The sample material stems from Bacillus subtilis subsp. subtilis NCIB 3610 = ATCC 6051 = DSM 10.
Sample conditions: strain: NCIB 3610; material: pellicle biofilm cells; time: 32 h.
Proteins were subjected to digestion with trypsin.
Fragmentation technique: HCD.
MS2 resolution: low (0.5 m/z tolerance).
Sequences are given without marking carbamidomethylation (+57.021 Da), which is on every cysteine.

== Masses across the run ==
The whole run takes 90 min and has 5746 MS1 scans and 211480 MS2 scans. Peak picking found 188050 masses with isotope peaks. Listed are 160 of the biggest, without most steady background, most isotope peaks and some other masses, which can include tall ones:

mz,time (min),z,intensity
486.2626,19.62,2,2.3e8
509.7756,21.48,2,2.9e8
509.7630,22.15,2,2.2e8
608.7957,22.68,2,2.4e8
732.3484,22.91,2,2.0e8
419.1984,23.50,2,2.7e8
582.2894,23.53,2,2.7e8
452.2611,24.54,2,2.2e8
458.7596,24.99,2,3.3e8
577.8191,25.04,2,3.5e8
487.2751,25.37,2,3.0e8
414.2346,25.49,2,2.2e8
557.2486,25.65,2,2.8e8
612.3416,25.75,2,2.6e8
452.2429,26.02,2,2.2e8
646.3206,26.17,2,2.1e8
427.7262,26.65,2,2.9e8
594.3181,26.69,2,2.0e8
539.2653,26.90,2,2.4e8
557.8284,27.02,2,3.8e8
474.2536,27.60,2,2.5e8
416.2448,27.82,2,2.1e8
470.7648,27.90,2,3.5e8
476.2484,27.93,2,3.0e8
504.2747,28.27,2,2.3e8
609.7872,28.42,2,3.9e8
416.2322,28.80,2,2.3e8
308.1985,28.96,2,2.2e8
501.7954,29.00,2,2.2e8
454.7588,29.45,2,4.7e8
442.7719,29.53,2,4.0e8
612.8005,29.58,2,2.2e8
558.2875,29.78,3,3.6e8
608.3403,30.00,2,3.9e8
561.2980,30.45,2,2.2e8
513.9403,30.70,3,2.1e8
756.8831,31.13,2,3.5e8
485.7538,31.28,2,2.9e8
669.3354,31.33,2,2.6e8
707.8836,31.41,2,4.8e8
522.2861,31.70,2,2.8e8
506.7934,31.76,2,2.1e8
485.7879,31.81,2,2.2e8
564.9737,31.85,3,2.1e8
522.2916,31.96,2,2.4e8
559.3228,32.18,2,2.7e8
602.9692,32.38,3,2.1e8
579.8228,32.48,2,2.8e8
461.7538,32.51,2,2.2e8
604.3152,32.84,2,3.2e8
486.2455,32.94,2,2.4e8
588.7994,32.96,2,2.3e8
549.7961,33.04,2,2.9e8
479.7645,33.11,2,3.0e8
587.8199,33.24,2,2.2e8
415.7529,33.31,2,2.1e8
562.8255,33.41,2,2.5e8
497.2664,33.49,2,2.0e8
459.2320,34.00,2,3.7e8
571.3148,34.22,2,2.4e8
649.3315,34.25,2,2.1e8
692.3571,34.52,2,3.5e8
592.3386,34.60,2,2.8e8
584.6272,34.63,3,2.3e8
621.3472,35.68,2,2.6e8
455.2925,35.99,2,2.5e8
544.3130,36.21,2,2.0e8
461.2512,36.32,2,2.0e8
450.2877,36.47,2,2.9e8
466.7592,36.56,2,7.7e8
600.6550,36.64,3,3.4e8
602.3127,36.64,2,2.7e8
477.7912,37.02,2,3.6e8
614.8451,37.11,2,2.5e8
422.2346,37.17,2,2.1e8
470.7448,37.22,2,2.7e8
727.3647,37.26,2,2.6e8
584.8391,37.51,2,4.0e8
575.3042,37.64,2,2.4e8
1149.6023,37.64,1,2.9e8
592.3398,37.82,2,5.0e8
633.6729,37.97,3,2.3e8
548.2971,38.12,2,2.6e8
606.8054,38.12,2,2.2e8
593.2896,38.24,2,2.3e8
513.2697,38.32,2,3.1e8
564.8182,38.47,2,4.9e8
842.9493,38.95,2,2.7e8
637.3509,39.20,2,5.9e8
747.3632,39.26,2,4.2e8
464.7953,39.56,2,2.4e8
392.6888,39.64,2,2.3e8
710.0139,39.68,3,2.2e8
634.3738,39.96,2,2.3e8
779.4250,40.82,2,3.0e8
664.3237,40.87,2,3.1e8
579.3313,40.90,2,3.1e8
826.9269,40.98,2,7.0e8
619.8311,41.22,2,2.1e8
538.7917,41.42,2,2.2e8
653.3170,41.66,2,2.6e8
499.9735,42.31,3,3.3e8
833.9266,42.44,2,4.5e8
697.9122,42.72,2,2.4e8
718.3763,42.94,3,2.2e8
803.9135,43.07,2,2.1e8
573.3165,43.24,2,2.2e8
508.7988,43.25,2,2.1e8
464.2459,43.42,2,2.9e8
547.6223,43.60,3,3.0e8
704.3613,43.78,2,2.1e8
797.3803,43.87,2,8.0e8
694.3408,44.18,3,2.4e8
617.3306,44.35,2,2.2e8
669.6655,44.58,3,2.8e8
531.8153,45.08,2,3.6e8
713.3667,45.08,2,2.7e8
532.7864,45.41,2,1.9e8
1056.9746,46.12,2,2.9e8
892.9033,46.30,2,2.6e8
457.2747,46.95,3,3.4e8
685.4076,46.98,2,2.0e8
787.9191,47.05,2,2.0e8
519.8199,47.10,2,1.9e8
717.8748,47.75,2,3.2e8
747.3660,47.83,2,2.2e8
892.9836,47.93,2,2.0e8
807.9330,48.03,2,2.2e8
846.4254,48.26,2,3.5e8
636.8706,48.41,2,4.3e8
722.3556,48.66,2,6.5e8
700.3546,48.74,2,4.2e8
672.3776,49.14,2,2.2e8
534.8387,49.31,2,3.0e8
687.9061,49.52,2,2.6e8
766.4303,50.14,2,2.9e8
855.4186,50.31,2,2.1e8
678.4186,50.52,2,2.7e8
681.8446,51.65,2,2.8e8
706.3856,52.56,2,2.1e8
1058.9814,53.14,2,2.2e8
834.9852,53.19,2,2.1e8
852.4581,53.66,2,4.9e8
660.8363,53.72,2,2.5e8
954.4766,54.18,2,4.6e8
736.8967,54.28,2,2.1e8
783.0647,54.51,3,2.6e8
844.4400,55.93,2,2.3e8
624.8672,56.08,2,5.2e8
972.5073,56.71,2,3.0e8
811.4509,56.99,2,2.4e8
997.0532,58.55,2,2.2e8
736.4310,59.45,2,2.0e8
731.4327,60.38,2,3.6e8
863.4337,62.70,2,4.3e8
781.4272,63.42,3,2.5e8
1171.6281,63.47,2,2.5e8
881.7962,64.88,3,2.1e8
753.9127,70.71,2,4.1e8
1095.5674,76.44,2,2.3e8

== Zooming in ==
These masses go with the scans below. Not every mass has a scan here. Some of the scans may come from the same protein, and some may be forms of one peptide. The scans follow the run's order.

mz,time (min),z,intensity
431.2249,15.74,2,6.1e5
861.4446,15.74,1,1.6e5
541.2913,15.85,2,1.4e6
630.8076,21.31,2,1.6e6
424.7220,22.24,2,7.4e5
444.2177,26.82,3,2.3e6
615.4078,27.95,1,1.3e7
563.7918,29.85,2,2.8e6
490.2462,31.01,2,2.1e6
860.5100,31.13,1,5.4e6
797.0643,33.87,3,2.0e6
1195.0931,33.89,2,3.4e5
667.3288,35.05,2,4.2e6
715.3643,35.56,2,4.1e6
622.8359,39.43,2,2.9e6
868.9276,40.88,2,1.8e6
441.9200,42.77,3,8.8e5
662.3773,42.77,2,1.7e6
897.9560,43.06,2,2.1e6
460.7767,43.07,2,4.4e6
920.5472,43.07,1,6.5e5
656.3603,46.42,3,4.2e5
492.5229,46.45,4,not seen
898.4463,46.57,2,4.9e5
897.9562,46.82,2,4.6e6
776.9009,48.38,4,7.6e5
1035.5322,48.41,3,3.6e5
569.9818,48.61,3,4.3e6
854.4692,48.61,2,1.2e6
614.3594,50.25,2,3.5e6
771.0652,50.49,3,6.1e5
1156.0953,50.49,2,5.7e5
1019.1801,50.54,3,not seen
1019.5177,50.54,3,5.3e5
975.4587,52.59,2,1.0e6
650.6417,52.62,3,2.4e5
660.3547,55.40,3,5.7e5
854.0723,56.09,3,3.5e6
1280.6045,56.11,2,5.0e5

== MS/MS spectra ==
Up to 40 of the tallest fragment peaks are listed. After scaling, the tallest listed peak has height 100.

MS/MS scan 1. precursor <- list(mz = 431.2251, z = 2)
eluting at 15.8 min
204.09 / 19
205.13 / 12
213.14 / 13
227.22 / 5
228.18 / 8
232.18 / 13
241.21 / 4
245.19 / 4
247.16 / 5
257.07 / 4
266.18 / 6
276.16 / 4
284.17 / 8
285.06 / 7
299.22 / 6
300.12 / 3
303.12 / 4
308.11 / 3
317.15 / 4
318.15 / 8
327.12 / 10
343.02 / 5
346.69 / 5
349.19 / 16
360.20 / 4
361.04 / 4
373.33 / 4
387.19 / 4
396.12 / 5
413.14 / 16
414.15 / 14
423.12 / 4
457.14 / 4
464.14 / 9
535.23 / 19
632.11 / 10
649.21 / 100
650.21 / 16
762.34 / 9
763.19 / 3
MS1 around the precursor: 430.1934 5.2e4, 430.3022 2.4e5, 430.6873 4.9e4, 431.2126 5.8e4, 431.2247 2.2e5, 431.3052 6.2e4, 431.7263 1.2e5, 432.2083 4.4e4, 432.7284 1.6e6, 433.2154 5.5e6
Explained peaks:
b2	213.14
y2-NH3	245.19
a3	299.22
b3	327.12
y3	349.19
y4	464.14
y5	535.23
y6	649.21
y6 M+1	650.21
y7	762.34
y7 M+1	763.19
Sequences that fit:
- VINADSSR [high, 99%]

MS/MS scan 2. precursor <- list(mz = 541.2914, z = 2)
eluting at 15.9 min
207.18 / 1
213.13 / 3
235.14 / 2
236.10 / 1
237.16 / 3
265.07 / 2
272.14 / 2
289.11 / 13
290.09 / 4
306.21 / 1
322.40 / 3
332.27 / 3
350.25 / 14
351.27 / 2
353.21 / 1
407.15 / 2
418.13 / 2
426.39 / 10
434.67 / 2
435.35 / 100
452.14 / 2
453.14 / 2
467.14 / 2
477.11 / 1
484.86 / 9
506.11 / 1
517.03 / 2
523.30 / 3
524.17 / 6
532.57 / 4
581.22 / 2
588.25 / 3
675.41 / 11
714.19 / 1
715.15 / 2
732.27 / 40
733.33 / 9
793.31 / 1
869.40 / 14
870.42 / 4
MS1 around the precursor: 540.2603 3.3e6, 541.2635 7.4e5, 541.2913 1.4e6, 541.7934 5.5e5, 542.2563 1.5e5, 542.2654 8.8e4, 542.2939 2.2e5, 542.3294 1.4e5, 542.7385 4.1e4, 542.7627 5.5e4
Explained peaks:
b2	213.13
y2-NH3	272.14
y2	289.11
b3-H2O	332.27
b3	350.25
b3 M+1	351.27
y3	418.13
y8-H2O^2	426.39
y8^2	435.35
y9^2	484.86
y5	588.25
y6	675.41
y7	732.27
y7 M+1	733.33
y8	869.40
y8 M+1	870.42
Sequences that fit:
- IVHGSAVENR [high, 99%]

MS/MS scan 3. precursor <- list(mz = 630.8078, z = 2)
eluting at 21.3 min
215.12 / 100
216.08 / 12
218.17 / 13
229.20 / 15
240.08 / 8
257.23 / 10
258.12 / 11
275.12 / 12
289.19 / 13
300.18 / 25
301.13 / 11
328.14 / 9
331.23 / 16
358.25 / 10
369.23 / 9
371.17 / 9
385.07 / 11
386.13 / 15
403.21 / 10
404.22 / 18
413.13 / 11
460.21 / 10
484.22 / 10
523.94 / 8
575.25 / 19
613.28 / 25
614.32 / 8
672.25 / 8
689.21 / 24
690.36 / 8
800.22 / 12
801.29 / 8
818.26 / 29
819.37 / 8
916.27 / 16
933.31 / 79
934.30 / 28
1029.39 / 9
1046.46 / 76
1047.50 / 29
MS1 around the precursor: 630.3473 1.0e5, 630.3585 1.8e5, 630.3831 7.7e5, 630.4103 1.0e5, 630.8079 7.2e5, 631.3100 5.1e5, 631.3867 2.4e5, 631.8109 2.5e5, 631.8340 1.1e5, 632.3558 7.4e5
Explained peaks:
b2	215.12
y2-NH3	258.12
y2	275.12
a3	300.18
b3	328.14
y3-H2O	386.13
y3	404.22
y9^2	523.94
y5	575.25
y6-NH3	672.25
y6	689.21
y6 M+1	690.36
y7	818.26
y7 M+1	819.37
y8	933.31
y8 M+1	934.30
y9-NH3	1029.39
y9	1046.46
y9 M+1	1047.50
Sequences that fit:
- TLIDENGNEQK [high, 99%]

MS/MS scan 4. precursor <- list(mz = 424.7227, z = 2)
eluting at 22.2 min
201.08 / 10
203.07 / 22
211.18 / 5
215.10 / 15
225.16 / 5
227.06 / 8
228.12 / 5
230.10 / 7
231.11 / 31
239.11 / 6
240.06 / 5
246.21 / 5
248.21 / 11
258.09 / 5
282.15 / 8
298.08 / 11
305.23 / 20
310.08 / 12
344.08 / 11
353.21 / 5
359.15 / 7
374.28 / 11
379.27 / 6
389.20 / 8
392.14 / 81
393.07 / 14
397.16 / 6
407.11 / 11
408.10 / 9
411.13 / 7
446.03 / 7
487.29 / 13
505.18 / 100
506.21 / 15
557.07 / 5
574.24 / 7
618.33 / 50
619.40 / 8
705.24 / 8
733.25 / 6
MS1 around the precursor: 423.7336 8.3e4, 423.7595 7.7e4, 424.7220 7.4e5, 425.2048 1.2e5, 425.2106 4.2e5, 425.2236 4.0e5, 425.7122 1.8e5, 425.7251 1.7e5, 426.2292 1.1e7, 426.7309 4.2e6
Explained peaks:
a2	203.07
y2-H2O	230.10
b2	231.11
y2	248.21
y3	305.23
b3	344.08
y4	392.14
y4 M+1	393.07
y5-H2O	487.29
y5	505.18
y5 M+1	506.21
y6	618.33
y6 M+1	619.40
y7	733.25
Sequences that fit:
- DDIISGTK [high, 99%]

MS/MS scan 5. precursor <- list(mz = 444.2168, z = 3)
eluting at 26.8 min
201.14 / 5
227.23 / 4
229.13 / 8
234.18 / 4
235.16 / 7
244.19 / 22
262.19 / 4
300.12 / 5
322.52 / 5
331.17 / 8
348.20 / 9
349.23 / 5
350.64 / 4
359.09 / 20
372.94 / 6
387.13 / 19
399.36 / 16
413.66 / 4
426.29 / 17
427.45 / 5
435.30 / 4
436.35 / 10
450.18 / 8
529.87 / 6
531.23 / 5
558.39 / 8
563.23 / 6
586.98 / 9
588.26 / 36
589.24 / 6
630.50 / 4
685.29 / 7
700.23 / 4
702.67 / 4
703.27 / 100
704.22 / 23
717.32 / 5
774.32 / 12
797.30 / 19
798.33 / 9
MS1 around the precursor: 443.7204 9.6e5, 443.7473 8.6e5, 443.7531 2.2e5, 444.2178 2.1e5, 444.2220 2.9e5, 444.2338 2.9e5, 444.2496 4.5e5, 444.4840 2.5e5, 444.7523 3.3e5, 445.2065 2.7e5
Explained peaks:
y2-H2O	244.19
y2	262.19
y3-H2O	331.17
a6	359.09
b6	387.13
y7^2	399.36
y4	450.18
y10^2	529.87
y11^2	558.39
y5	563.23
y12^2	586.98
y13^2	630.50
y6	700.23
y7	797.30
y7 M+1	798.33
Sequences that fit:
- ASGGGGFPHLTSDK [high, 99%]

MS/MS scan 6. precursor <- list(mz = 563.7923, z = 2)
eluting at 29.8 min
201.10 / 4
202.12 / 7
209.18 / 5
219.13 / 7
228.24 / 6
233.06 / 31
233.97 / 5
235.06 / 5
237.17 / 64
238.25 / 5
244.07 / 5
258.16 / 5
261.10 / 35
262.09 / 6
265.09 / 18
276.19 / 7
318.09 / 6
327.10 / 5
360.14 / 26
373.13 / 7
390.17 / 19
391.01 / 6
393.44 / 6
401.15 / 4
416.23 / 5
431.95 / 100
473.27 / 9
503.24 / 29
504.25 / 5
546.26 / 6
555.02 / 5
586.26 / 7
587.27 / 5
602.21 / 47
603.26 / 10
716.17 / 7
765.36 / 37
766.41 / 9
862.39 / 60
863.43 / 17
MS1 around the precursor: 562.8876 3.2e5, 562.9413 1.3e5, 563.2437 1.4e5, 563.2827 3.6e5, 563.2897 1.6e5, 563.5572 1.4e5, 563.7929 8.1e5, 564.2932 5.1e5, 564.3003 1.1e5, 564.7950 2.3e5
Explained peaks:
a2	237.17
y2-H2O	258.16
b2	265.09
y2	276.19
y3-NH3	373.13
y3	390.17
y3 M+1	391.01
y7^2	431.95
y8-H2O^2	473.27
y4	503.24
y4 M+1	504.25
y5	602.21
y5 M+1	603.26
y6	765.36
y6 M+1	766.41
y7	862.39
y7 M+1	863.43
Sequences that fit:
- YTPYVINEK [high, 99%]

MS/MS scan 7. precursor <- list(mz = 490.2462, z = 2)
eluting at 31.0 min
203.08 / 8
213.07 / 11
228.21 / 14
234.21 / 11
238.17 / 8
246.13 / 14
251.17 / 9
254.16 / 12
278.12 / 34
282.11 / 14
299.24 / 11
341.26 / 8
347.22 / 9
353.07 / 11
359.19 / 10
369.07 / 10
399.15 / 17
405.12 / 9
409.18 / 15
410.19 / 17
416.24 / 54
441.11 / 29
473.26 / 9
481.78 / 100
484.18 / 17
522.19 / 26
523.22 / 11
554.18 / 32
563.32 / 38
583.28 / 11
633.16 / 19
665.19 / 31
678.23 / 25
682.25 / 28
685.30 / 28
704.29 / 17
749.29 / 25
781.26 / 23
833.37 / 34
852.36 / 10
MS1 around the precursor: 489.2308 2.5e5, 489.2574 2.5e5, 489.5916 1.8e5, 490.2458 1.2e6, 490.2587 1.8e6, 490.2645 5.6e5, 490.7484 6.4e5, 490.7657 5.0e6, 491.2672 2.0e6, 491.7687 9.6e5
Explained peaks:
a2	203.08
b2-H2O	213.07
y2-H2O	228.21
y2	246.13
y5^2	282.11
y3-H2O	341.26
y3	359.19
b4-H2O	399.15
y4	416.24
y5	563.32
y6	678.23
y7	749.29
y8-NH3	833.37
Sequences that fit:
- ETADFGLAR [high, 99%]

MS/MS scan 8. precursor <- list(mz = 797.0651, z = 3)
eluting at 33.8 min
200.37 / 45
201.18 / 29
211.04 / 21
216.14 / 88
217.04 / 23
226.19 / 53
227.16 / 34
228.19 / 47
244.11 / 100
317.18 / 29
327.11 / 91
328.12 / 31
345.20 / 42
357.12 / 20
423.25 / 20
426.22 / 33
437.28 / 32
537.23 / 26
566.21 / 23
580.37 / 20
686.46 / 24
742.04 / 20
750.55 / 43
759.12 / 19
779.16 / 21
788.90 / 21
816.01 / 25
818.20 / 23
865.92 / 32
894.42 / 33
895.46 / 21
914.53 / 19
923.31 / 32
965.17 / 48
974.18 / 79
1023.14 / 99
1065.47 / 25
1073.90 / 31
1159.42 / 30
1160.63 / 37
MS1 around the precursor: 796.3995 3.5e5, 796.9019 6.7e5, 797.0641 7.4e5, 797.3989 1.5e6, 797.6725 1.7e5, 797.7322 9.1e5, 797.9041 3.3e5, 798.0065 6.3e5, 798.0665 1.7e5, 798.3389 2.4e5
Explained peaks:
a2	216.14
b2	244.11
a3	317.18
b3-H2O	327.11
b3	345.20
b4-H2O	426.22
y3	437.28
y4	566.21
y9^2	580.37
y12^2 or y19^3	759.12
y14^2	865.92
y7	894.42
y7 M+1	895.46
y15^2	923.31
y17^2	1023.14
y18^2	1073.90
y9	1159.42
Sequences that fit:
- NETVTNTIQQTHQNTLEYVR [fairly high, 90%]

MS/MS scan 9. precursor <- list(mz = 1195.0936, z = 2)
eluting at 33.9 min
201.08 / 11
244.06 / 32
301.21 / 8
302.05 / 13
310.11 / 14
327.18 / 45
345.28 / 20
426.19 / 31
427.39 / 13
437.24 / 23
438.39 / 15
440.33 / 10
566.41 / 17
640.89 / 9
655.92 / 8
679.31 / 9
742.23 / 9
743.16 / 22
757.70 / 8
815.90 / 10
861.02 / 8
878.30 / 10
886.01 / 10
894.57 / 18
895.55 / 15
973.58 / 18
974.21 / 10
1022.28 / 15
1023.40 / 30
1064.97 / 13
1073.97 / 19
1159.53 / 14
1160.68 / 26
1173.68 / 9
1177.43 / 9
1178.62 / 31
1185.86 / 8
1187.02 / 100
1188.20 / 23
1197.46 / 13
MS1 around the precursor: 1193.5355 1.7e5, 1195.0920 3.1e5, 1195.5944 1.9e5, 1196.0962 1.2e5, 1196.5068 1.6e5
Same neutral mass as scan 8, at another charge and at about the same time. The peaks in common include scan 8's b2, b3, y3, y4, y7, y9 and y17^2.
Explained peaks:
b2	244.06
b3-H2O	327.18
b3	345.28
b4-H2O	426.19
y3	437.24
y4	566.41
y5	679.31
b7-H2O	742.23
b7-NH3	743.16
y7	894.57
a9 or y16^2	973.58
y8	1022.28
y17^2	1023.40
y9	1159.53
parent-NH3^2	1187.02
Sequences that fit:
- NETVTNTIQQTHQNTLEYVR [high, 99%]

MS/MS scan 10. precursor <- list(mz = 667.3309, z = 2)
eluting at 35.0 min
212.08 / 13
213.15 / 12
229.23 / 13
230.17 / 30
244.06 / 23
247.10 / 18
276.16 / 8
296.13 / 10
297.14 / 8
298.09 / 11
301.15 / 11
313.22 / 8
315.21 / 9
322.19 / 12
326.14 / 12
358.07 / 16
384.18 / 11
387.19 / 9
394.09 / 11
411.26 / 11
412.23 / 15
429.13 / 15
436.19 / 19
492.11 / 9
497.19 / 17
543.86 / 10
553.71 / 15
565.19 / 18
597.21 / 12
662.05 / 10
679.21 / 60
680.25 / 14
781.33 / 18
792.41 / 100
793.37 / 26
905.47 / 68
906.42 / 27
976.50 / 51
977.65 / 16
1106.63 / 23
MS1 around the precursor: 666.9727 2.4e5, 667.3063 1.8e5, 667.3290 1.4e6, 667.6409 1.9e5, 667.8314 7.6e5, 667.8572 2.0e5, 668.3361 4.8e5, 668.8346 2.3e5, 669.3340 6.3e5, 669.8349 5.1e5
Explained peaks:
b3-H2O	212.08
b3	230.17
y2	322.19
b4	358.07
b5-NH3	412.23
b5	429.13
y3	436.19
y4	565.19
y5	679.21
y5 M+1	680.25
y6	792.41
y6 M+1	793.37
y7	905.47
y7 M+1	906.42
y8	976.50
y8 M+1	977.65
Sequences that fit:
- GGDQALLNENFR [high, 99%]

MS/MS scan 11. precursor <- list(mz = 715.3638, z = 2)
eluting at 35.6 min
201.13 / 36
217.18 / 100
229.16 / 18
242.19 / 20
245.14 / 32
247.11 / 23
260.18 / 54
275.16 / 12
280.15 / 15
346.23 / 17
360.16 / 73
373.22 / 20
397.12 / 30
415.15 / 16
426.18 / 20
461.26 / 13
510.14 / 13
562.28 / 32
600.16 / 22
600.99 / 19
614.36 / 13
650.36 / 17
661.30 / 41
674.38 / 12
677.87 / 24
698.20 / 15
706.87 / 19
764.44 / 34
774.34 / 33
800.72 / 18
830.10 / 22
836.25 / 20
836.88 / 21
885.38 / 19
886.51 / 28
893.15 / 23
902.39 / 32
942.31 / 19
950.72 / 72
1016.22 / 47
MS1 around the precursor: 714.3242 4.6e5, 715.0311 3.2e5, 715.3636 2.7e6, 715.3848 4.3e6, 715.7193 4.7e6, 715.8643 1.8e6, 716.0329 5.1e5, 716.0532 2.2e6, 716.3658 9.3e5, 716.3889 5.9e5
Explained peaks:
y2	275.16
y3	346.23
b4-H2O	397.12
b4	415.15
y4	461.26
b5-H2O	510.14
y5	562.28
y6	661.30
y7	774.34
y8-NH3	885.38
y8	902.39
Sequences that fit:
- DDPSIQIVTDAQK [high, 99%]

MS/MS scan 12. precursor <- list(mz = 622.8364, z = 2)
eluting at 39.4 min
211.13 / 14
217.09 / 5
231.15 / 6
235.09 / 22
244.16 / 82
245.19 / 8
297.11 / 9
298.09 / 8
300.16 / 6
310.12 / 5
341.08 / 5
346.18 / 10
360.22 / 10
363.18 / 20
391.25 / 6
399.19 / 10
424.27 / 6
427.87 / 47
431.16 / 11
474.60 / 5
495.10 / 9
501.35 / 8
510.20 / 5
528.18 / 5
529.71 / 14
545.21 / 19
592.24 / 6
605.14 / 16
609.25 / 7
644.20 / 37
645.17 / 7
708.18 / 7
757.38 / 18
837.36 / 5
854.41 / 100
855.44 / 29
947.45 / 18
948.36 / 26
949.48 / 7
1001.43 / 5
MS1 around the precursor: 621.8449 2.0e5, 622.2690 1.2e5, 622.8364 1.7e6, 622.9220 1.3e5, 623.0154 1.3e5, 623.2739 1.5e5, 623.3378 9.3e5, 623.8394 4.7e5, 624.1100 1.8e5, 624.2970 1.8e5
Explained peaks:
b3	244.16
y3	360.22
a4	363.18
b4	391.25
y8^2	427.87
y4	431.16
y9^2	501.35
y5-NH3	528.18
y5	545.21
y6	644.20
y6 M+1	645.17
y7	757.38
y8-NH3	837.36
y8	854.41
y8 M+1	855.44
y9	1001.43
Sequences that fit:
- GADFPIVNANVK [high, 99%]

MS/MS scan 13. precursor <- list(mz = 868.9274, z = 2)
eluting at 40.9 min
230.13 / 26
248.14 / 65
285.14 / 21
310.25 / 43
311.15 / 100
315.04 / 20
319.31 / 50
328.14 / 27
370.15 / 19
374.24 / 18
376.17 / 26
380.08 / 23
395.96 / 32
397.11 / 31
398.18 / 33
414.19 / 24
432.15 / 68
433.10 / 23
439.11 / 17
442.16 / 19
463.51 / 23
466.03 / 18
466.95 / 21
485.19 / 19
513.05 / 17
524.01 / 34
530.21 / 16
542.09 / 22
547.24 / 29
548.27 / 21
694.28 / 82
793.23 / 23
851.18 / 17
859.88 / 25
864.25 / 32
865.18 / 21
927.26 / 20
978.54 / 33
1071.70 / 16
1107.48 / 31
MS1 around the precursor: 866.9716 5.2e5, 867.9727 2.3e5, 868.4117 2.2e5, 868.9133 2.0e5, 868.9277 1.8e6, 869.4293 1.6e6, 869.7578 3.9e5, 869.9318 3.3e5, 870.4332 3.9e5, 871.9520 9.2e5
Explained peaks:
y2-H2O	230.13
y2	248.14
b3-NH3	311.15
y3	319.31
b3	328.14
b4-NH3	398.18
y4-H2O	414.19
y4	432.15
y4 M+1	433.10
b5-NH3	485.19
y5-NH3	530.21
b6-NH3	542.09
y5	547.24
y6	694.28
y7	793.23
parent-H2O^2	859.88
y8	864.25
y8 M+1	865.18
b10-NH3	927.26
y9	978.54
y10	1107.48
Sequences that fit:
- QAQSSGAENAVFDLATK [high, 99%]

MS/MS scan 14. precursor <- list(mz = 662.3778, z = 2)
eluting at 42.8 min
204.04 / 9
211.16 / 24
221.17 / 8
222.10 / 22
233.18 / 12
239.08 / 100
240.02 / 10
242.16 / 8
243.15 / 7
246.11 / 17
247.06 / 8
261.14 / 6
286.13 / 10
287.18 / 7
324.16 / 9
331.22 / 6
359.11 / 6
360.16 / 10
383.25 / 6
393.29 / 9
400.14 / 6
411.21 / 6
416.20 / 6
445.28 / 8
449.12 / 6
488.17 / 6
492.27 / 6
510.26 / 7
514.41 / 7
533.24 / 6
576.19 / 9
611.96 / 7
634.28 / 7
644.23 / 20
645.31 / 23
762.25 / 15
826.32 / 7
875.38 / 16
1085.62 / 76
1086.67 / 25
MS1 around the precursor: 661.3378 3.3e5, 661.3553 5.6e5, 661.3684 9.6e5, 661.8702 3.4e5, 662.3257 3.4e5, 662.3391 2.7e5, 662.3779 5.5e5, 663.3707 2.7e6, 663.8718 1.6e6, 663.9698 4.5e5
Explained peaks:
a2	211.16
b2-H2O	221.17
b2	239.08
y2-H2O	242.16
y3	331.22
y4	445.28
b4	449.12
y5	576.19
y11^2	611.96
y7	762.25
y8	875.38
y10	1085.62
y10 M+1	1086.67
Sequences that fit:
- THPIISVMNALK [high, 99%]

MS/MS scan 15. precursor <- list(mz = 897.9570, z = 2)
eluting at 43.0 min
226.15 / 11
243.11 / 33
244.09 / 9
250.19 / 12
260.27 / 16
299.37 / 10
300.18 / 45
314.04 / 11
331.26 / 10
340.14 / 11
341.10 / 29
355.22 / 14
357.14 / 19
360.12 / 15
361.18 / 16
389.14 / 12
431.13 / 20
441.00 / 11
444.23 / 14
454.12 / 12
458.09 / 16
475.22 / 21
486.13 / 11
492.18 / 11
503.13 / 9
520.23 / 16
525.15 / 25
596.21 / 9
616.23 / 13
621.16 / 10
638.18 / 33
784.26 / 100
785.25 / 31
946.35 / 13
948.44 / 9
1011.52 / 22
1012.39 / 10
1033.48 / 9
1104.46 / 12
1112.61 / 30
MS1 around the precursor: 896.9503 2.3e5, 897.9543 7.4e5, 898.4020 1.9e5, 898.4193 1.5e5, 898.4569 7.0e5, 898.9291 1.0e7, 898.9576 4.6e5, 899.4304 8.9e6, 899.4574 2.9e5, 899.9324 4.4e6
Explained peaks:
b3-NH3	226.15
b3	243.11
y2	260.27
y3	331.26
b4-NH3	340.14
b4	357.14
y4	444.23
a5	492.18
b5-NH3	503.13
b5	520.23
y6	616.23
y12^2	638.18
b7 or y8	784.26
y10 or b9	1011.52
y11	1112.61
Sequences that fit:
- NGANYYTNIPAGDLAIK [high, 99%]

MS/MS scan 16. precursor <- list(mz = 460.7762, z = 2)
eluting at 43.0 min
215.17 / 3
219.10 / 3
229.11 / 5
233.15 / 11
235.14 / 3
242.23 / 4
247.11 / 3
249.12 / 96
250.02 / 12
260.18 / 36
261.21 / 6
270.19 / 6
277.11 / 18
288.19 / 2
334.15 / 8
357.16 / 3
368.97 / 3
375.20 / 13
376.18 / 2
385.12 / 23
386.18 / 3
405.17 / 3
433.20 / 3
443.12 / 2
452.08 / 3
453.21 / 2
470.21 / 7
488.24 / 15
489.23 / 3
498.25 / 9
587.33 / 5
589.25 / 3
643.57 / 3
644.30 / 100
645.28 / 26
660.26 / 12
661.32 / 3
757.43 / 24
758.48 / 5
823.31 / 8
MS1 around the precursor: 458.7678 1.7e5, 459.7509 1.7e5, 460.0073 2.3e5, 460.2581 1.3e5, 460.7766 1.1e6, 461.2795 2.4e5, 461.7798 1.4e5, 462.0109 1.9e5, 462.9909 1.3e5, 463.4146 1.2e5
Explained peaks:
y2-H2O	242.23
a2	249.12
y2	260.18
b2	277.11
b3	334.15
y3-H2O	357.16
y3	375.20
y3 M+1	376.18
a4	405.17
b4	433.20
y4-H2O	470.21
y4	488.24
y4 M+1	489.23
y5	587.33
y6	644.30
y6 M+1	645.28
b6	661.32
y7	757.43
y7 M+1	758.48
Sequences that fit:
- YLGVIDLK [high, 99%]

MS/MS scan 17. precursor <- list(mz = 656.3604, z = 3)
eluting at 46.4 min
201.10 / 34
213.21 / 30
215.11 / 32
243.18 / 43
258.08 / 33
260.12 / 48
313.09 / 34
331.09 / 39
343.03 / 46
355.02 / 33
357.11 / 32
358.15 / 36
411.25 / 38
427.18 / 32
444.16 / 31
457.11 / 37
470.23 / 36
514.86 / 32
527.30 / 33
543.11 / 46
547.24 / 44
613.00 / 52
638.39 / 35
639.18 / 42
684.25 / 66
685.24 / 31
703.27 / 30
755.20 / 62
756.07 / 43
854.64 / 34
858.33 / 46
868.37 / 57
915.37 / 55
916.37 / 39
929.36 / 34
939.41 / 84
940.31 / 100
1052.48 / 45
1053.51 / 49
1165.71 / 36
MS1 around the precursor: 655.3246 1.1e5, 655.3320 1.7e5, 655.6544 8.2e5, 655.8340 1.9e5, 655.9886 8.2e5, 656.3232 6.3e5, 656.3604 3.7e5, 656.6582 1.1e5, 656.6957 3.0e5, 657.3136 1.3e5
Explained peaks:
b2	260.12
b3	331.09
y9^2	470.23
b10^2	514.86
y10^2 or b16^3	527.30
y5	547.24
y6	684.25
y6 M+1	685.24
b7	703.27
y7	755.20
y17^2	854.64
y8	868.37
b9	915.37
b9 M+1	916.37
y9	939.41
y10	1052.48
y11	1165.71
Sequences that fit:
- MKAEGADVIIALAHTGIEK [high, 99%]

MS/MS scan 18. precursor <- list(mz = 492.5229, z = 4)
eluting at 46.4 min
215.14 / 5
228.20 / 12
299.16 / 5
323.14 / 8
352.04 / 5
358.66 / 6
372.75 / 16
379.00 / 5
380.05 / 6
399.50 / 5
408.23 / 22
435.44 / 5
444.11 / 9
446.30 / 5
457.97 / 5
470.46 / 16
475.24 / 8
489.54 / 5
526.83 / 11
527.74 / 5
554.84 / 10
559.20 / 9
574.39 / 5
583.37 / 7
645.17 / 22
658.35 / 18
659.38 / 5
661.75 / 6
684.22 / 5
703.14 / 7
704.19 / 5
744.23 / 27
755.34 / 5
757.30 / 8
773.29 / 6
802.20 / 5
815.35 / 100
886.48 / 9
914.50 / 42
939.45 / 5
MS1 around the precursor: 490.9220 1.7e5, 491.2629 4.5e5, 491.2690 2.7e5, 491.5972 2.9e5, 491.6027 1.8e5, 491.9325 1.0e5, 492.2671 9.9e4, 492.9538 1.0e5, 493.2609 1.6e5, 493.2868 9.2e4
The same neutral mass as scan 17, at another charge and at about the same time. Recurring here: scan 17's b7, y6, y7, y9 and y9^2.
Explained peaks:
b7^2	352.04
y4	446.30
y9^2	470.46
y10^2	526.83
y11^2	583.37
y6	684.22
b7	703.14
y7	755.34
b8	802.20
y9	939.45
Sequences that fit:
- MKAEGADVIIALAHTGIEK [fairly high, 90%]

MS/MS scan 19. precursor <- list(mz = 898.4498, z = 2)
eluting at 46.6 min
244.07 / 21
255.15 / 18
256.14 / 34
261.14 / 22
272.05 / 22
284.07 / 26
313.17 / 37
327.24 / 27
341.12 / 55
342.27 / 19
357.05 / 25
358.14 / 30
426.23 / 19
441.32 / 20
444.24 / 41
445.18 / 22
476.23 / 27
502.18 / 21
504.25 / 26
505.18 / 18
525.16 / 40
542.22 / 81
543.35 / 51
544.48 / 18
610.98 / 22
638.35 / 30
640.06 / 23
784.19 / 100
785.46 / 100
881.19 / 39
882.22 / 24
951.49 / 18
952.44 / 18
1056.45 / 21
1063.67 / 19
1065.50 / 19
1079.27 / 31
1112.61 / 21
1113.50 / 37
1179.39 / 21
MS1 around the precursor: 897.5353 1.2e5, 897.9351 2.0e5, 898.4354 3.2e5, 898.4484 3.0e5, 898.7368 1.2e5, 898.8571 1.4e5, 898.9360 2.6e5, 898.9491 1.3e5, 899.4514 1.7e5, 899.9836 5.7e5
Explained peaks:
b3	244.07
y3-H2O	313.17
b4-NH3	341.12
b4	358.14
y4-H2O	426.23
y4	444.24
b5-NH3	504.25
y12^2	638.35
y8	784.19
b7	785.46
y11	1112.61
Sequences that fit:
- N[Deamidated]GANYYTNIPAGDLAIK [very low, 35%]
- NGAN[Deamidated]YYTNIPAGDLAIK [very low, 10%]
These differ only in where the modification sits.

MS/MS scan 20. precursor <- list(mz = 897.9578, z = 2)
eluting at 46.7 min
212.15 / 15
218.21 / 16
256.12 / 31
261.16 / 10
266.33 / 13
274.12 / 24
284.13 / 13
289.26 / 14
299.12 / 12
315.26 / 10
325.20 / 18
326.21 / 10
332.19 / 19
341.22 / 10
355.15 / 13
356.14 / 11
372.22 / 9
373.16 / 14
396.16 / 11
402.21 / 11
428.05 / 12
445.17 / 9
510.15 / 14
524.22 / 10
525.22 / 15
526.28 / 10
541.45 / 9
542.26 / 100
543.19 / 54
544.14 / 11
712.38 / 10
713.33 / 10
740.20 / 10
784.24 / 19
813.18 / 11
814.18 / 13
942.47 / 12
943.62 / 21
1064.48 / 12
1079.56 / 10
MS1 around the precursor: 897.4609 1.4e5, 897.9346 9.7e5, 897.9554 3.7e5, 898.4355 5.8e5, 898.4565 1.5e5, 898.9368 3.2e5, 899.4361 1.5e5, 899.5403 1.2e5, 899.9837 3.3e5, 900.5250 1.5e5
Explained peaks:
y5-NH3	542.26
b7	784.24
Sequences that fit:
- NGANYYTNIPAGDLAIK [low, 60%]
- EGDAVFINVNYAIQNK [very low, 10%]
More than one peptide fits the precursor and some of the fragments.

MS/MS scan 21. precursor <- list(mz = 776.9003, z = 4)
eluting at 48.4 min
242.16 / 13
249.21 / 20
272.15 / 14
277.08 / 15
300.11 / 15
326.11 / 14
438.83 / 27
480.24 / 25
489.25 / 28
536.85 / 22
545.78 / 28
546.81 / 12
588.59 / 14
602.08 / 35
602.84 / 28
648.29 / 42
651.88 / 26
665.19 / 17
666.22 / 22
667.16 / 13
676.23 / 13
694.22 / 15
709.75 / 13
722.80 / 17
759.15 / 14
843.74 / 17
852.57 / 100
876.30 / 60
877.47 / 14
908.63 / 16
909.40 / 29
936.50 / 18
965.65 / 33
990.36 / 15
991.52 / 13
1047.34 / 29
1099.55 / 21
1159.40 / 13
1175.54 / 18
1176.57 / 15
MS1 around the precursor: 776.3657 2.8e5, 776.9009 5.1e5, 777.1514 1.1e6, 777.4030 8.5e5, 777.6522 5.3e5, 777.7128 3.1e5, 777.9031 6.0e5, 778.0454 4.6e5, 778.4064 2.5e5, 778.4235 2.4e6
Explained peaks:
b2-NH3	277.08
y3-NH3	300.11
b7^2 or y8^2	438.83
y4	480.24
b8^2	489.25
b9^2	545.78
b10^2	602.08
y6-H2O or b5-NH3	648.29
b11^2	651.88
b5	665.19
y6	666.22
b12^2	709.75
y14^2	759.15
b15^2	852.57
b7 or y8	876.30
b16^2	909.40
b17^2	965.65
y9	990.36
y10	1047.34
y11	1175.54
y11 M+1	1176.57
Sequences that fit:
- HREQNPNTLLVDNGDLIQGNPLGEYAVK [high, 99%]

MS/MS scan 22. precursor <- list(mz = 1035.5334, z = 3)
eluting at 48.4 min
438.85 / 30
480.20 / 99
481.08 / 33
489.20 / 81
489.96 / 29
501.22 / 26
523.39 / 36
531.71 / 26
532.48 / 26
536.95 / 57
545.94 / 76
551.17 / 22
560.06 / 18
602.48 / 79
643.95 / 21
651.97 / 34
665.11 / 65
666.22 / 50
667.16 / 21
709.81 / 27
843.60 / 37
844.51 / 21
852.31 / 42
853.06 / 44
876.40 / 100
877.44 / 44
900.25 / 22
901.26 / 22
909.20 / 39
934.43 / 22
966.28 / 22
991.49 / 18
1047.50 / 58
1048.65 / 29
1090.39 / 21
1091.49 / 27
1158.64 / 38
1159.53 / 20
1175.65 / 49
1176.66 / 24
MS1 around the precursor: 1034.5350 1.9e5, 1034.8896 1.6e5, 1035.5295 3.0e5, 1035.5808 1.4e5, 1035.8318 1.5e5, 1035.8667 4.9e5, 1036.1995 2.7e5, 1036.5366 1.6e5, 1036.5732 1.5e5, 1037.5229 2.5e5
Same neutral mass as scan 21, in a different charge state and at about the same time. The peaks in common include scan 21's b10^2, b11^2, b12^2, b15^2, b16^2, y4, y10 and y11.
Explained peaks:
b7^2 or y8^2	438.85
y4	480.20
y4 M+1	481.08
b8^2	489.20
b9^2	545.94
b4	551.17
b10^2	602.48
b17^3	643.95
b11^2	651.97
b5	665.11
b12^2	709.81
b15^2	852.31
y8 or b7	876.40
b16^2	909.20
y10	1047.50
y10 M+1	1048.65
b9	1090.39
y11	1175.65
y11 M+1	1176.66
Sequences that fit:
- HREQNPNTLLVDNGDLIQGNPLGEYAVK [high, 99%]

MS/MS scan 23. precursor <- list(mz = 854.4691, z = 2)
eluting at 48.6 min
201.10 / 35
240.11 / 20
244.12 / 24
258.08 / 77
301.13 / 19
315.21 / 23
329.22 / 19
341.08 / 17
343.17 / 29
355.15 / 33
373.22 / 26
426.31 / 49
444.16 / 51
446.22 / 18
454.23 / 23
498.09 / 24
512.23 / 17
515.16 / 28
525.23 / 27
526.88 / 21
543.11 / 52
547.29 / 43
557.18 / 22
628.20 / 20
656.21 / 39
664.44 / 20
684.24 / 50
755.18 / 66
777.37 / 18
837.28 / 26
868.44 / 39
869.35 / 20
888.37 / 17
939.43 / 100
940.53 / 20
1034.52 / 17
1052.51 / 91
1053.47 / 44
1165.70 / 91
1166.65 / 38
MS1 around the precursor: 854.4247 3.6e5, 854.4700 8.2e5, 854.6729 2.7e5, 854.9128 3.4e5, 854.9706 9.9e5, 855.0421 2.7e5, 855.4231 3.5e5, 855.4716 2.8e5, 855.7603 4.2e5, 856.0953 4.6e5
Against scan 17, the neutral mass is about 259.14 Da lighter. Recurring here: scan 17's y5, y6, y7, y8, y9, y10 and y11. Moved by the same mass: that scan's b7 to 444.16 (b5 here), b9 to 656.21 (b7 here).
Explained peaks:
b2	201.10
b3-H2O	240.11
b3	258.08
a4	301.13
b4	329.22
b5	444.16
y4	446.22
a6	515.16
b6-H2O	525.23
y10^2	526.88
b6	543.11
y5	547.29
a7	628.20
b7	656.21
y6	684.24
y7	755.18
y8	868.44
y8 M+1	869.35
y9	939.43
y9 M+1	940.53
y10-H2O	1034.52
y10	1052.51
y10 M+1	1053.47
y11	1165.70
y11 M+1	1166.65
Sequences that fit:
- AEGADVIIALAHTGIEK [high, 99%]

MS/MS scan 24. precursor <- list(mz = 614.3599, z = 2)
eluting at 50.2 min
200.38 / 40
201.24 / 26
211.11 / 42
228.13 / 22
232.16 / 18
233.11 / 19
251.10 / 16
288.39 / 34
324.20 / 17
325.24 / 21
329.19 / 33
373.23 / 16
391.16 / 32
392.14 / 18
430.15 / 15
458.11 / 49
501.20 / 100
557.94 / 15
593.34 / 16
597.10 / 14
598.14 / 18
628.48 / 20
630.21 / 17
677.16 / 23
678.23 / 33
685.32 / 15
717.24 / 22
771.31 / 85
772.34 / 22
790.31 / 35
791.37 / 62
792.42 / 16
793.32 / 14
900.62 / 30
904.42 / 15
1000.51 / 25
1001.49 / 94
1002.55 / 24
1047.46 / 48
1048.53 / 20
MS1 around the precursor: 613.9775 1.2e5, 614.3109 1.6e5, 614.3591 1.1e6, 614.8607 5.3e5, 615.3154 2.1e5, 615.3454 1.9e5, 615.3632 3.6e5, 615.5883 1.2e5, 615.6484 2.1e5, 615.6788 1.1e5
Explained peaks:
b2-NH3	211.11
b2	228.13
b3	325.24
y3-H2O	373.23
y3	391.16
y5-H2O or y10^2	501.20
y7	677.16
y8	790.31
y10	1000.51
Sequences that fit:
- NLPILSAGAPFK [fairly high, 90%]

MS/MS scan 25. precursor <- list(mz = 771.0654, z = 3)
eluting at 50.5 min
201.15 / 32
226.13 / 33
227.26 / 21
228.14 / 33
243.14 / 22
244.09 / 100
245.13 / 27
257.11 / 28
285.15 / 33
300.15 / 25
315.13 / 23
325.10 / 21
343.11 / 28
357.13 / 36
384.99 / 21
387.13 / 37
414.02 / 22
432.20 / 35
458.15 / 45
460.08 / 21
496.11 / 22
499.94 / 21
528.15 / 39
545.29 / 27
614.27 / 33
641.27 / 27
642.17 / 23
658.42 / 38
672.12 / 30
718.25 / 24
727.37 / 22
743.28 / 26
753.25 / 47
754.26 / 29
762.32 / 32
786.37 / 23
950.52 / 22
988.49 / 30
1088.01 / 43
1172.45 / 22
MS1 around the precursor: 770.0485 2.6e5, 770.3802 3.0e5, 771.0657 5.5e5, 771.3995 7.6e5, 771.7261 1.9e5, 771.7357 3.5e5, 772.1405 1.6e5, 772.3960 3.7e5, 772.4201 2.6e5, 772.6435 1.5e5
Explained peaks:
y2-H2O	226.13
b2	228.14
y2	244.09
b3 or y3	357.13
b4	414.02
y4	458.15
b6	641.27
y12^2	658.42
b13^2	727.37
y9	988.49
Sequences that fit:
- NLEGQVQVQDIVESANETIPK [high, 99%]

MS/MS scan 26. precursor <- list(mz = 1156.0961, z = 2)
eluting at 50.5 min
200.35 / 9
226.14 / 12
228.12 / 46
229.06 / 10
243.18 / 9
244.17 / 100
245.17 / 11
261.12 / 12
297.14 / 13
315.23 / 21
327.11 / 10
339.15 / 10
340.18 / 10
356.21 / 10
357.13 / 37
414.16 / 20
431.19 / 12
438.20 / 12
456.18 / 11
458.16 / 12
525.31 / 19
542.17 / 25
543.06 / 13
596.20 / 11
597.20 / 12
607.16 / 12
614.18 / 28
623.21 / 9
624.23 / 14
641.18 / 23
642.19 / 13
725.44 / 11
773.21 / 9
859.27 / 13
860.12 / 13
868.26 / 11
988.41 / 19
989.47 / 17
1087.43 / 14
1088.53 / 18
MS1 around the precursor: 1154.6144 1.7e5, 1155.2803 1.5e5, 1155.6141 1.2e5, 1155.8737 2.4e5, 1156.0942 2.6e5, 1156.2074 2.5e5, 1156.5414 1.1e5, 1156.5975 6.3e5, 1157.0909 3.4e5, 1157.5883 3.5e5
Same neutral mass as scan 25, at another charge and at about the same time. The peaks in common include that scan's b2, b4, b6, y2, y4 and y9.
Explained peaks:
y2-H2O	226.14
b2	228.12
y2	244.17
b3-H2O or y3-H2O	339.15
b3-NH3 or y3-NH3	340.18
y3 or b3	357.13
b4	414.16
y4	458.16
b5-NH3	525.31
b5	542.17
b6-H2O	623.21
b6-NH3	624.23
b6	641.18
b6 M+1	642.19
y8	859.27
b8	868.26
y9	988.41
y10	1087.43
Sequences that fit:
- NLEGQVQVQDIVESANETIPK [high, 98%]

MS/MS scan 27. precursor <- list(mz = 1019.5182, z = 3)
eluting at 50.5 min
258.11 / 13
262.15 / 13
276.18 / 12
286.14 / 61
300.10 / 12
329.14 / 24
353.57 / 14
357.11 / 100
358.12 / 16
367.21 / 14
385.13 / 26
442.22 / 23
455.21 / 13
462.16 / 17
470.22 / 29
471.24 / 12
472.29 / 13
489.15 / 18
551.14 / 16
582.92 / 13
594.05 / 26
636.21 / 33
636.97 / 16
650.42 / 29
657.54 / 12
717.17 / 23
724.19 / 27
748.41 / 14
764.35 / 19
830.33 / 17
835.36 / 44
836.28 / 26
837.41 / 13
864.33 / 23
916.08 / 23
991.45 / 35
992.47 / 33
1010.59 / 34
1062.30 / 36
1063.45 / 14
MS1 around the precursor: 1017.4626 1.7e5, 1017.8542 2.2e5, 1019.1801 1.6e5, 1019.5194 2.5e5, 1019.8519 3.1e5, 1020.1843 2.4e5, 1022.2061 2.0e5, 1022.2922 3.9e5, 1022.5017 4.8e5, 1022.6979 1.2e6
Explained peaks:
a3 or y2-H2O	258.11
y2	276.18
b3	286.14
a4	329.14
b4	357.11
a5	442.22
b5	470.22
b5 M+1	471.24
y4	489.15
y5	636.21
b13^2	650.42
b14^2	724.19
y6	764.35
y7	835.36
y7 M+1	836.28
b9	864.33
b18^2	916.08
y9	991.45
y10	1062.30
y10 M+1	1063.45
Sequences that fit:
- GIDAIISGHQHGLFPSAEYAGVAQFNVEK selected as M+1 [fairly high, 90%]

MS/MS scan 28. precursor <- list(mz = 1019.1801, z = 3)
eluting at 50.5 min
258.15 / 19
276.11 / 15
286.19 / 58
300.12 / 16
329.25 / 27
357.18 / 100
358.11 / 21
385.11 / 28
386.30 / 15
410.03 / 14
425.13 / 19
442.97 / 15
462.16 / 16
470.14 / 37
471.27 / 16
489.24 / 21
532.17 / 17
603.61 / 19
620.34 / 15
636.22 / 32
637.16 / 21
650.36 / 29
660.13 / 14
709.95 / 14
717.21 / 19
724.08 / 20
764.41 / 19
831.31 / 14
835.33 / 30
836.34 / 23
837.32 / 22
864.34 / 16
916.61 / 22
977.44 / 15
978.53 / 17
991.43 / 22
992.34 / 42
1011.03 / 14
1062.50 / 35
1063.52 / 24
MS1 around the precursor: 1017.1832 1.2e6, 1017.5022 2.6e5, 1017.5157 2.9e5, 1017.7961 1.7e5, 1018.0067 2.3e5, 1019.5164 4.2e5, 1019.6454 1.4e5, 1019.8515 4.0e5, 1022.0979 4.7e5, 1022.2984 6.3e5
Explained peaks:
a3 or y2-H2O	258.15
y2	276.11
b3	286.19
b4	357.18
b4 M+1	358.11
b5	470.14
b5 M+1	471.27
y4	489.24
y5	636.22
b13^2	650.36
b14^2	724.08
y6	764.41
y7	835.33
b9	864.34
y9	991.43
b10	992.34
y10	1062.50
y10 M+1	1063.52
Sequences that fit:
- GIDAIISGHQHGLFPSAEYAGVAQFNVEK [high, 99%]

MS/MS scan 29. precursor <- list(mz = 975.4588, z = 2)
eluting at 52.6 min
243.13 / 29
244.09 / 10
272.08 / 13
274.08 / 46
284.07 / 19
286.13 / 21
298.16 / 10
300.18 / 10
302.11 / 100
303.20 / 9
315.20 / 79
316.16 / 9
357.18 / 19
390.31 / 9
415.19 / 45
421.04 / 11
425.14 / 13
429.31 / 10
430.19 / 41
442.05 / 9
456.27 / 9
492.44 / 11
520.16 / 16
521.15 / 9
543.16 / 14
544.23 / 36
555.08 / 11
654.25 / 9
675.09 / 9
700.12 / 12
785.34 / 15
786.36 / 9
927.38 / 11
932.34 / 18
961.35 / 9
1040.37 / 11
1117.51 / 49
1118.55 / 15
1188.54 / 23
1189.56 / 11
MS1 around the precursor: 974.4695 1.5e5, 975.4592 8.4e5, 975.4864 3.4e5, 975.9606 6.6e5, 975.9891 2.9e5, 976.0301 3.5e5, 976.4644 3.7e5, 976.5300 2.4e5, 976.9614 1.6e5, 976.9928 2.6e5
Explained peaks:
a2	274.08
b2-H2O	284.07
y3-NH3	298.16
b2	302.11
y3	315.20
b3	415.19
y4	430.19
y5	543.16
b4	544.23
y6-NH3	654.25
y7	785.34
y7 M+1	786.36
y8	932.34
y10	1117.51
y10 M+1	1118.55
y11	1188.54
y11 M+1	1189.56
Sequences that fit:
- DWLEMSAGQFNQIDPAK [high, 99%]

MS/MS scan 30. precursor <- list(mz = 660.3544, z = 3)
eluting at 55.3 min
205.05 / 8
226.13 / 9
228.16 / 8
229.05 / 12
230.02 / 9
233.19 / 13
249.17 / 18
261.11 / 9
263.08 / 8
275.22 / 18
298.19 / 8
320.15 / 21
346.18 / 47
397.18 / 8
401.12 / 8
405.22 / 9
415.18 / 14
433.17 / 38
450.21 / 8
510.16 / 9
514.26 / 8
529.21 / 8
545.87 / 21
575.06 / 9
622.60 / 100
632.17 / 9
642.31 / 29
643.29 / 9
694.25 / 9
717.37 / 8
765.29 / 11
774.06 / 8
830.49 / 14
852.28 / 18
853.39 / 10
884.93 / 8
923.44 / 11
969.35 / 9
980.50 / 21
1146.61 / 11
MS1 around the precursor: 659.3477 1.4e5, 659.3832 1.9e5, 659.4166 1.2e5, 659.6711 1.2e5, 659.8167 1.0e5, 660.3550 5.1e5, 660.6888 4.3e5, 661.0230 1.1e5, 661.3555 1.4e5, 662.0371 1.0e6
Explained peaks:
y2	275.22
b3	320.15
b4-H2O or y10^3	415.18
b4	433.17
y10^2	622.60
y13^2	774.06
y14^2	830.49
y9	1146.61
Sequences that fit:
- VGYIGFVPPQIMTWDKK [fairly high, 90%]

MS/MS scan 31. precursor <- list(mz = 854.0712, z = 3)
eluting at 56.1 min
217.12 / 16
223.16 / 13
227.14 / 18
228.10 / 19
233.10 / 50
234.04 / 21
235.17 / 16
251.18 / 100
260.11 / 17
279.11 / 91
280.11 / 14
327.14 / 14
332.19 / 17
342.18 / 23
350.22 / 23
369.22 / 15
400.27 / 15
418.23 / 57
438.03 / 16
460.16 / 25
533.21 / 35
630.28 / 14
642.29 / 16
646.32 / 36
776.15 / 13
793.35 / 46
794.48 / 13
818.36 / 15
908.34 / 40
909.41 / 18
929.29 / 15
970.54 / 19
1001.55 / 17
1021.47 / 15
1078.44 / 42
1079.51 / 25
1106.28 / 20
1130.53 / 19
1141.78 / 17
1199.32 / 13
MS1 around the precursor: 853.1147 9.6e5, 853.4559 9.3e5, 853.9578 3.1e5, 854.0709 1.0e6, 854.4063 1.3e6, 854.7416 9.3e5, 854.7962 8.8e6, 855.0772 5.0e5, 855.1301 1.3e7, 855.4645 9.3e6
Explained peaks:
a2	251.18
y2	260.11
b2	279.11
y4-H2O	400.27
y4	418.23
y5	533.21
y6	646.32
y7	793.35
y7 M+1	794.48
b15-NH3^2 or b15-H2O^2	818.36
y8	908.34
y8 M+1	909.41
b9	929.29
y17^2	970.54
y9	1021.47
y10	1078.44
y10 M+1	1079.51
y20^2	1106.28
y21^2	1141.78
y22^2	1199.32
Sequences that fit:
- YDAGTLGNHEFNYGLDFLDGTIK [high, 99%]

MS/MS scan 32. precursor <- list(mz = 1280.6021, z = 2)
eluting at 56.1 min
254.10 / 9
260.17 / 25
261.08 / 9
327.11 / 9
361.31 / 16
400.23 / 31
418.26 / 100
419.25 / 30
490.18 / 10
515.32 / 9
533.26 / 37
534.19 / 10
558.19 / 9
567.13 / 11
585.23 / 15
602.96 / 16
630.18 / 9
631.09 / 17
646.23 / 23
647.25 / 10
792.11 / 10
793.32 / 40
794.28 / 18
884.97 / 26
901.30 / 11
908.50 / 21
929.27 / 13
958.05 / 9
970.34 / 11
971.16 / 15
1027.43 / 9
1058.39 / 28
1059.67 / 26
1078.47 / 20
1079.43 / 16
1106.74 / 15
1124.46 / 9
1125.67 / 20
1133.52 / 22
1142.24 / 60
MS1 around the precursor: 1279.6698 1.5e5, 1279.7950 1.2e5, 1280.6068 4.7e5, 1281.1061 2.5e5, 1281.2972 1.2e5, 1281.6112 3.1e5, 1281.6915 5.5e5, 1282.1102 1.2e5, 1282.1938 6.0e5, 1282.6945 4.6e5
Same neutral mass as scan 31, at another charge and at about the same time. Shared peaks include that scan's y2, y4, y5, y6, y7, y8, y10 and y17^2.
Explained peaks:
y2	260.17
y3	361.31
y4-H2O	400.23
y4	418.26
y4 M+1	419.25
b5-H2O	490.18
y5-H2O	515.32
y5	533.26
y5 M+1	534.19
y6	646.23
y6 M+1	647.25
b8	792.11
y7	793.32
y7 M+1	794.28
a9	901.30
y8	908.50
b9	929.27
b17^2	958.05
y17^2	970.34
b10	1058.39
y10	1078.47
y10 M+1	1079.43
Sequences that fit:
- YDAGTLGNHEFNYGLDFLDGTIK [high, 99%]

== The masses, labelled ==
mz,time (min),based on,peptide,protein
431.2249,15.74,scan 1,VINADSSR,yfkN
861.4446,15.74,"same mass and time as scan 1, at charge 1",VINADSSR,yfkN
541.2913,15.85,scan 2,IVHGSAVENR,yfkN
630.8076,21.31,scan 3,TLIDENGNEQK,yfkN
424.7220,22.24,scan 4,DDIISGTK,yfkN
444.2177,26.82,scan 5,ASGGGGFPHLTSDK,yfkN
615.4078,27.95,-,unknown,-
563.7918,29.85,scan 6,YTPYVINEK,yfkN
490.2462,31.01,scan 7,ETADFGLAR,yfkN
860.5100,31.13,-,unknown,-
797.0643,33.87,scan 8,NETVTNTIQQTHQNTLEYVR,yfkN
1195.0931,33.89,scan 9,NETVTNTIQQTHQNTLEYVR,yfkN
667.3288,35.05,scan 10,GGDQALLNENFR,yfkN
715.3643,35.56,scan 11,DDPSIQIVTDAQK,yfkN
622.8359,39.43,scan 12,GADFPIVNANVK,yfkN
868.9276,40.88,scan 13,QAQSSGAENAVFDLATK,yfkN
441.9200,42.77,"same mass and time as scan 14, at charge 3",THPIISVMNALK,yfkN
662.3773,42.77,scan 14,THPIISVMNALK,yfkN
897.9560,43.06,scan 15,NGANYYTNIPAGDLAIK,yfkN
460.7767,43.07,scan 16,YLGVIDLK,yfkN
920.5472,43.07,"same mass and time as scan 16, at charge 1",YLGVIDLK,yfkN
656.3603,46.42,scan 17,MKAEGADVIIALAHTGIEK,yfkN
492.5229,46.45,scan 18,MKAEGADVIIALAHTGIEK,yfkN
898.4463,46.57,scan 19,N[Deamidated]GANYYTNIPAGDLAIK (only a guess),"yfkN, if the peptide is right"
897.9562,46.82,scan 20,NGANYYTNIPAGDLAIK (uncertain),"yfkN, if the peptide is right"
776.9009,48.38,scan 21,HREQNPNTLLVDNGDLIQGNPLGEYAVK,yfkN
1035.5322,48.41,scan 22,HREQNPNTLLVDNGDLIQGNPLGEYAVK,yfkN
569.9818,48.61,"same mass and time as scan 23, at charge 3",AEGADVIIALAHTGIEK,yfkN
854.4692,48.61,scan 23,AEGADVIIALAHTGIEK,yfkN
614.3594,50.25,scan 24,NLPILSAGAPFK,yfkN
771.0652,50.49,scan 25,NLEGQVQVQDIVESANETIPK,yfkN
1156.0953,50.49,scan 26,NLEGQVQVQDIVESANETIPK,yfkN
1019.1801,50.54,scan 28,GIDAIISGHQHGLFPSAEYAGVAQFNVEK,yfkN
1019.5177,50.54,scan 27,GIDAIISGHQHGLFPSAEYAGVAQFNVEK selected as M+1,yfkN
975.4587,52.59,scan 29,DWLEMSAGQFNQIDPAK,yfkN
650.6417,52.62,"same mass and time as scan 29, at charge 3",DWLEMSAGQFNQIDPAK,yfkN
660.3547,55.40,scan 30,VGYIGFVPPQIMTWDKK,yfkN
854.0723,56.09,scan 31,YDAGTLGNHEFNYGLDFLDGTIK,yfkN
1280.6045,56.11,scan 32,YDAGTLGNHEFNYGLDFLDGTIK,yfkN

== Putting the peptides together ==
- Scans 1, 2, 3, 4, 5, 6, 7, 8, 9, 10, 11, 12, 13, 14, 15, 16, 17, 18, 21, 22, 23, 24, 25, 26, 27, 28, 29, 30, 31 and 32: 24 peptides of Trifunctional nucleotide phosphoesterase protein YfkN (yfkN, O34313). These scans cover residues 67-75, 83-110, 114-168, 176-195, 198-271, 274-302, 319-326, 354-373, 392-404, 418-429, 434-450, 474-502, 530-537 and 563-586 of its 1462 residues. Scans 19 and 20 may belong here too.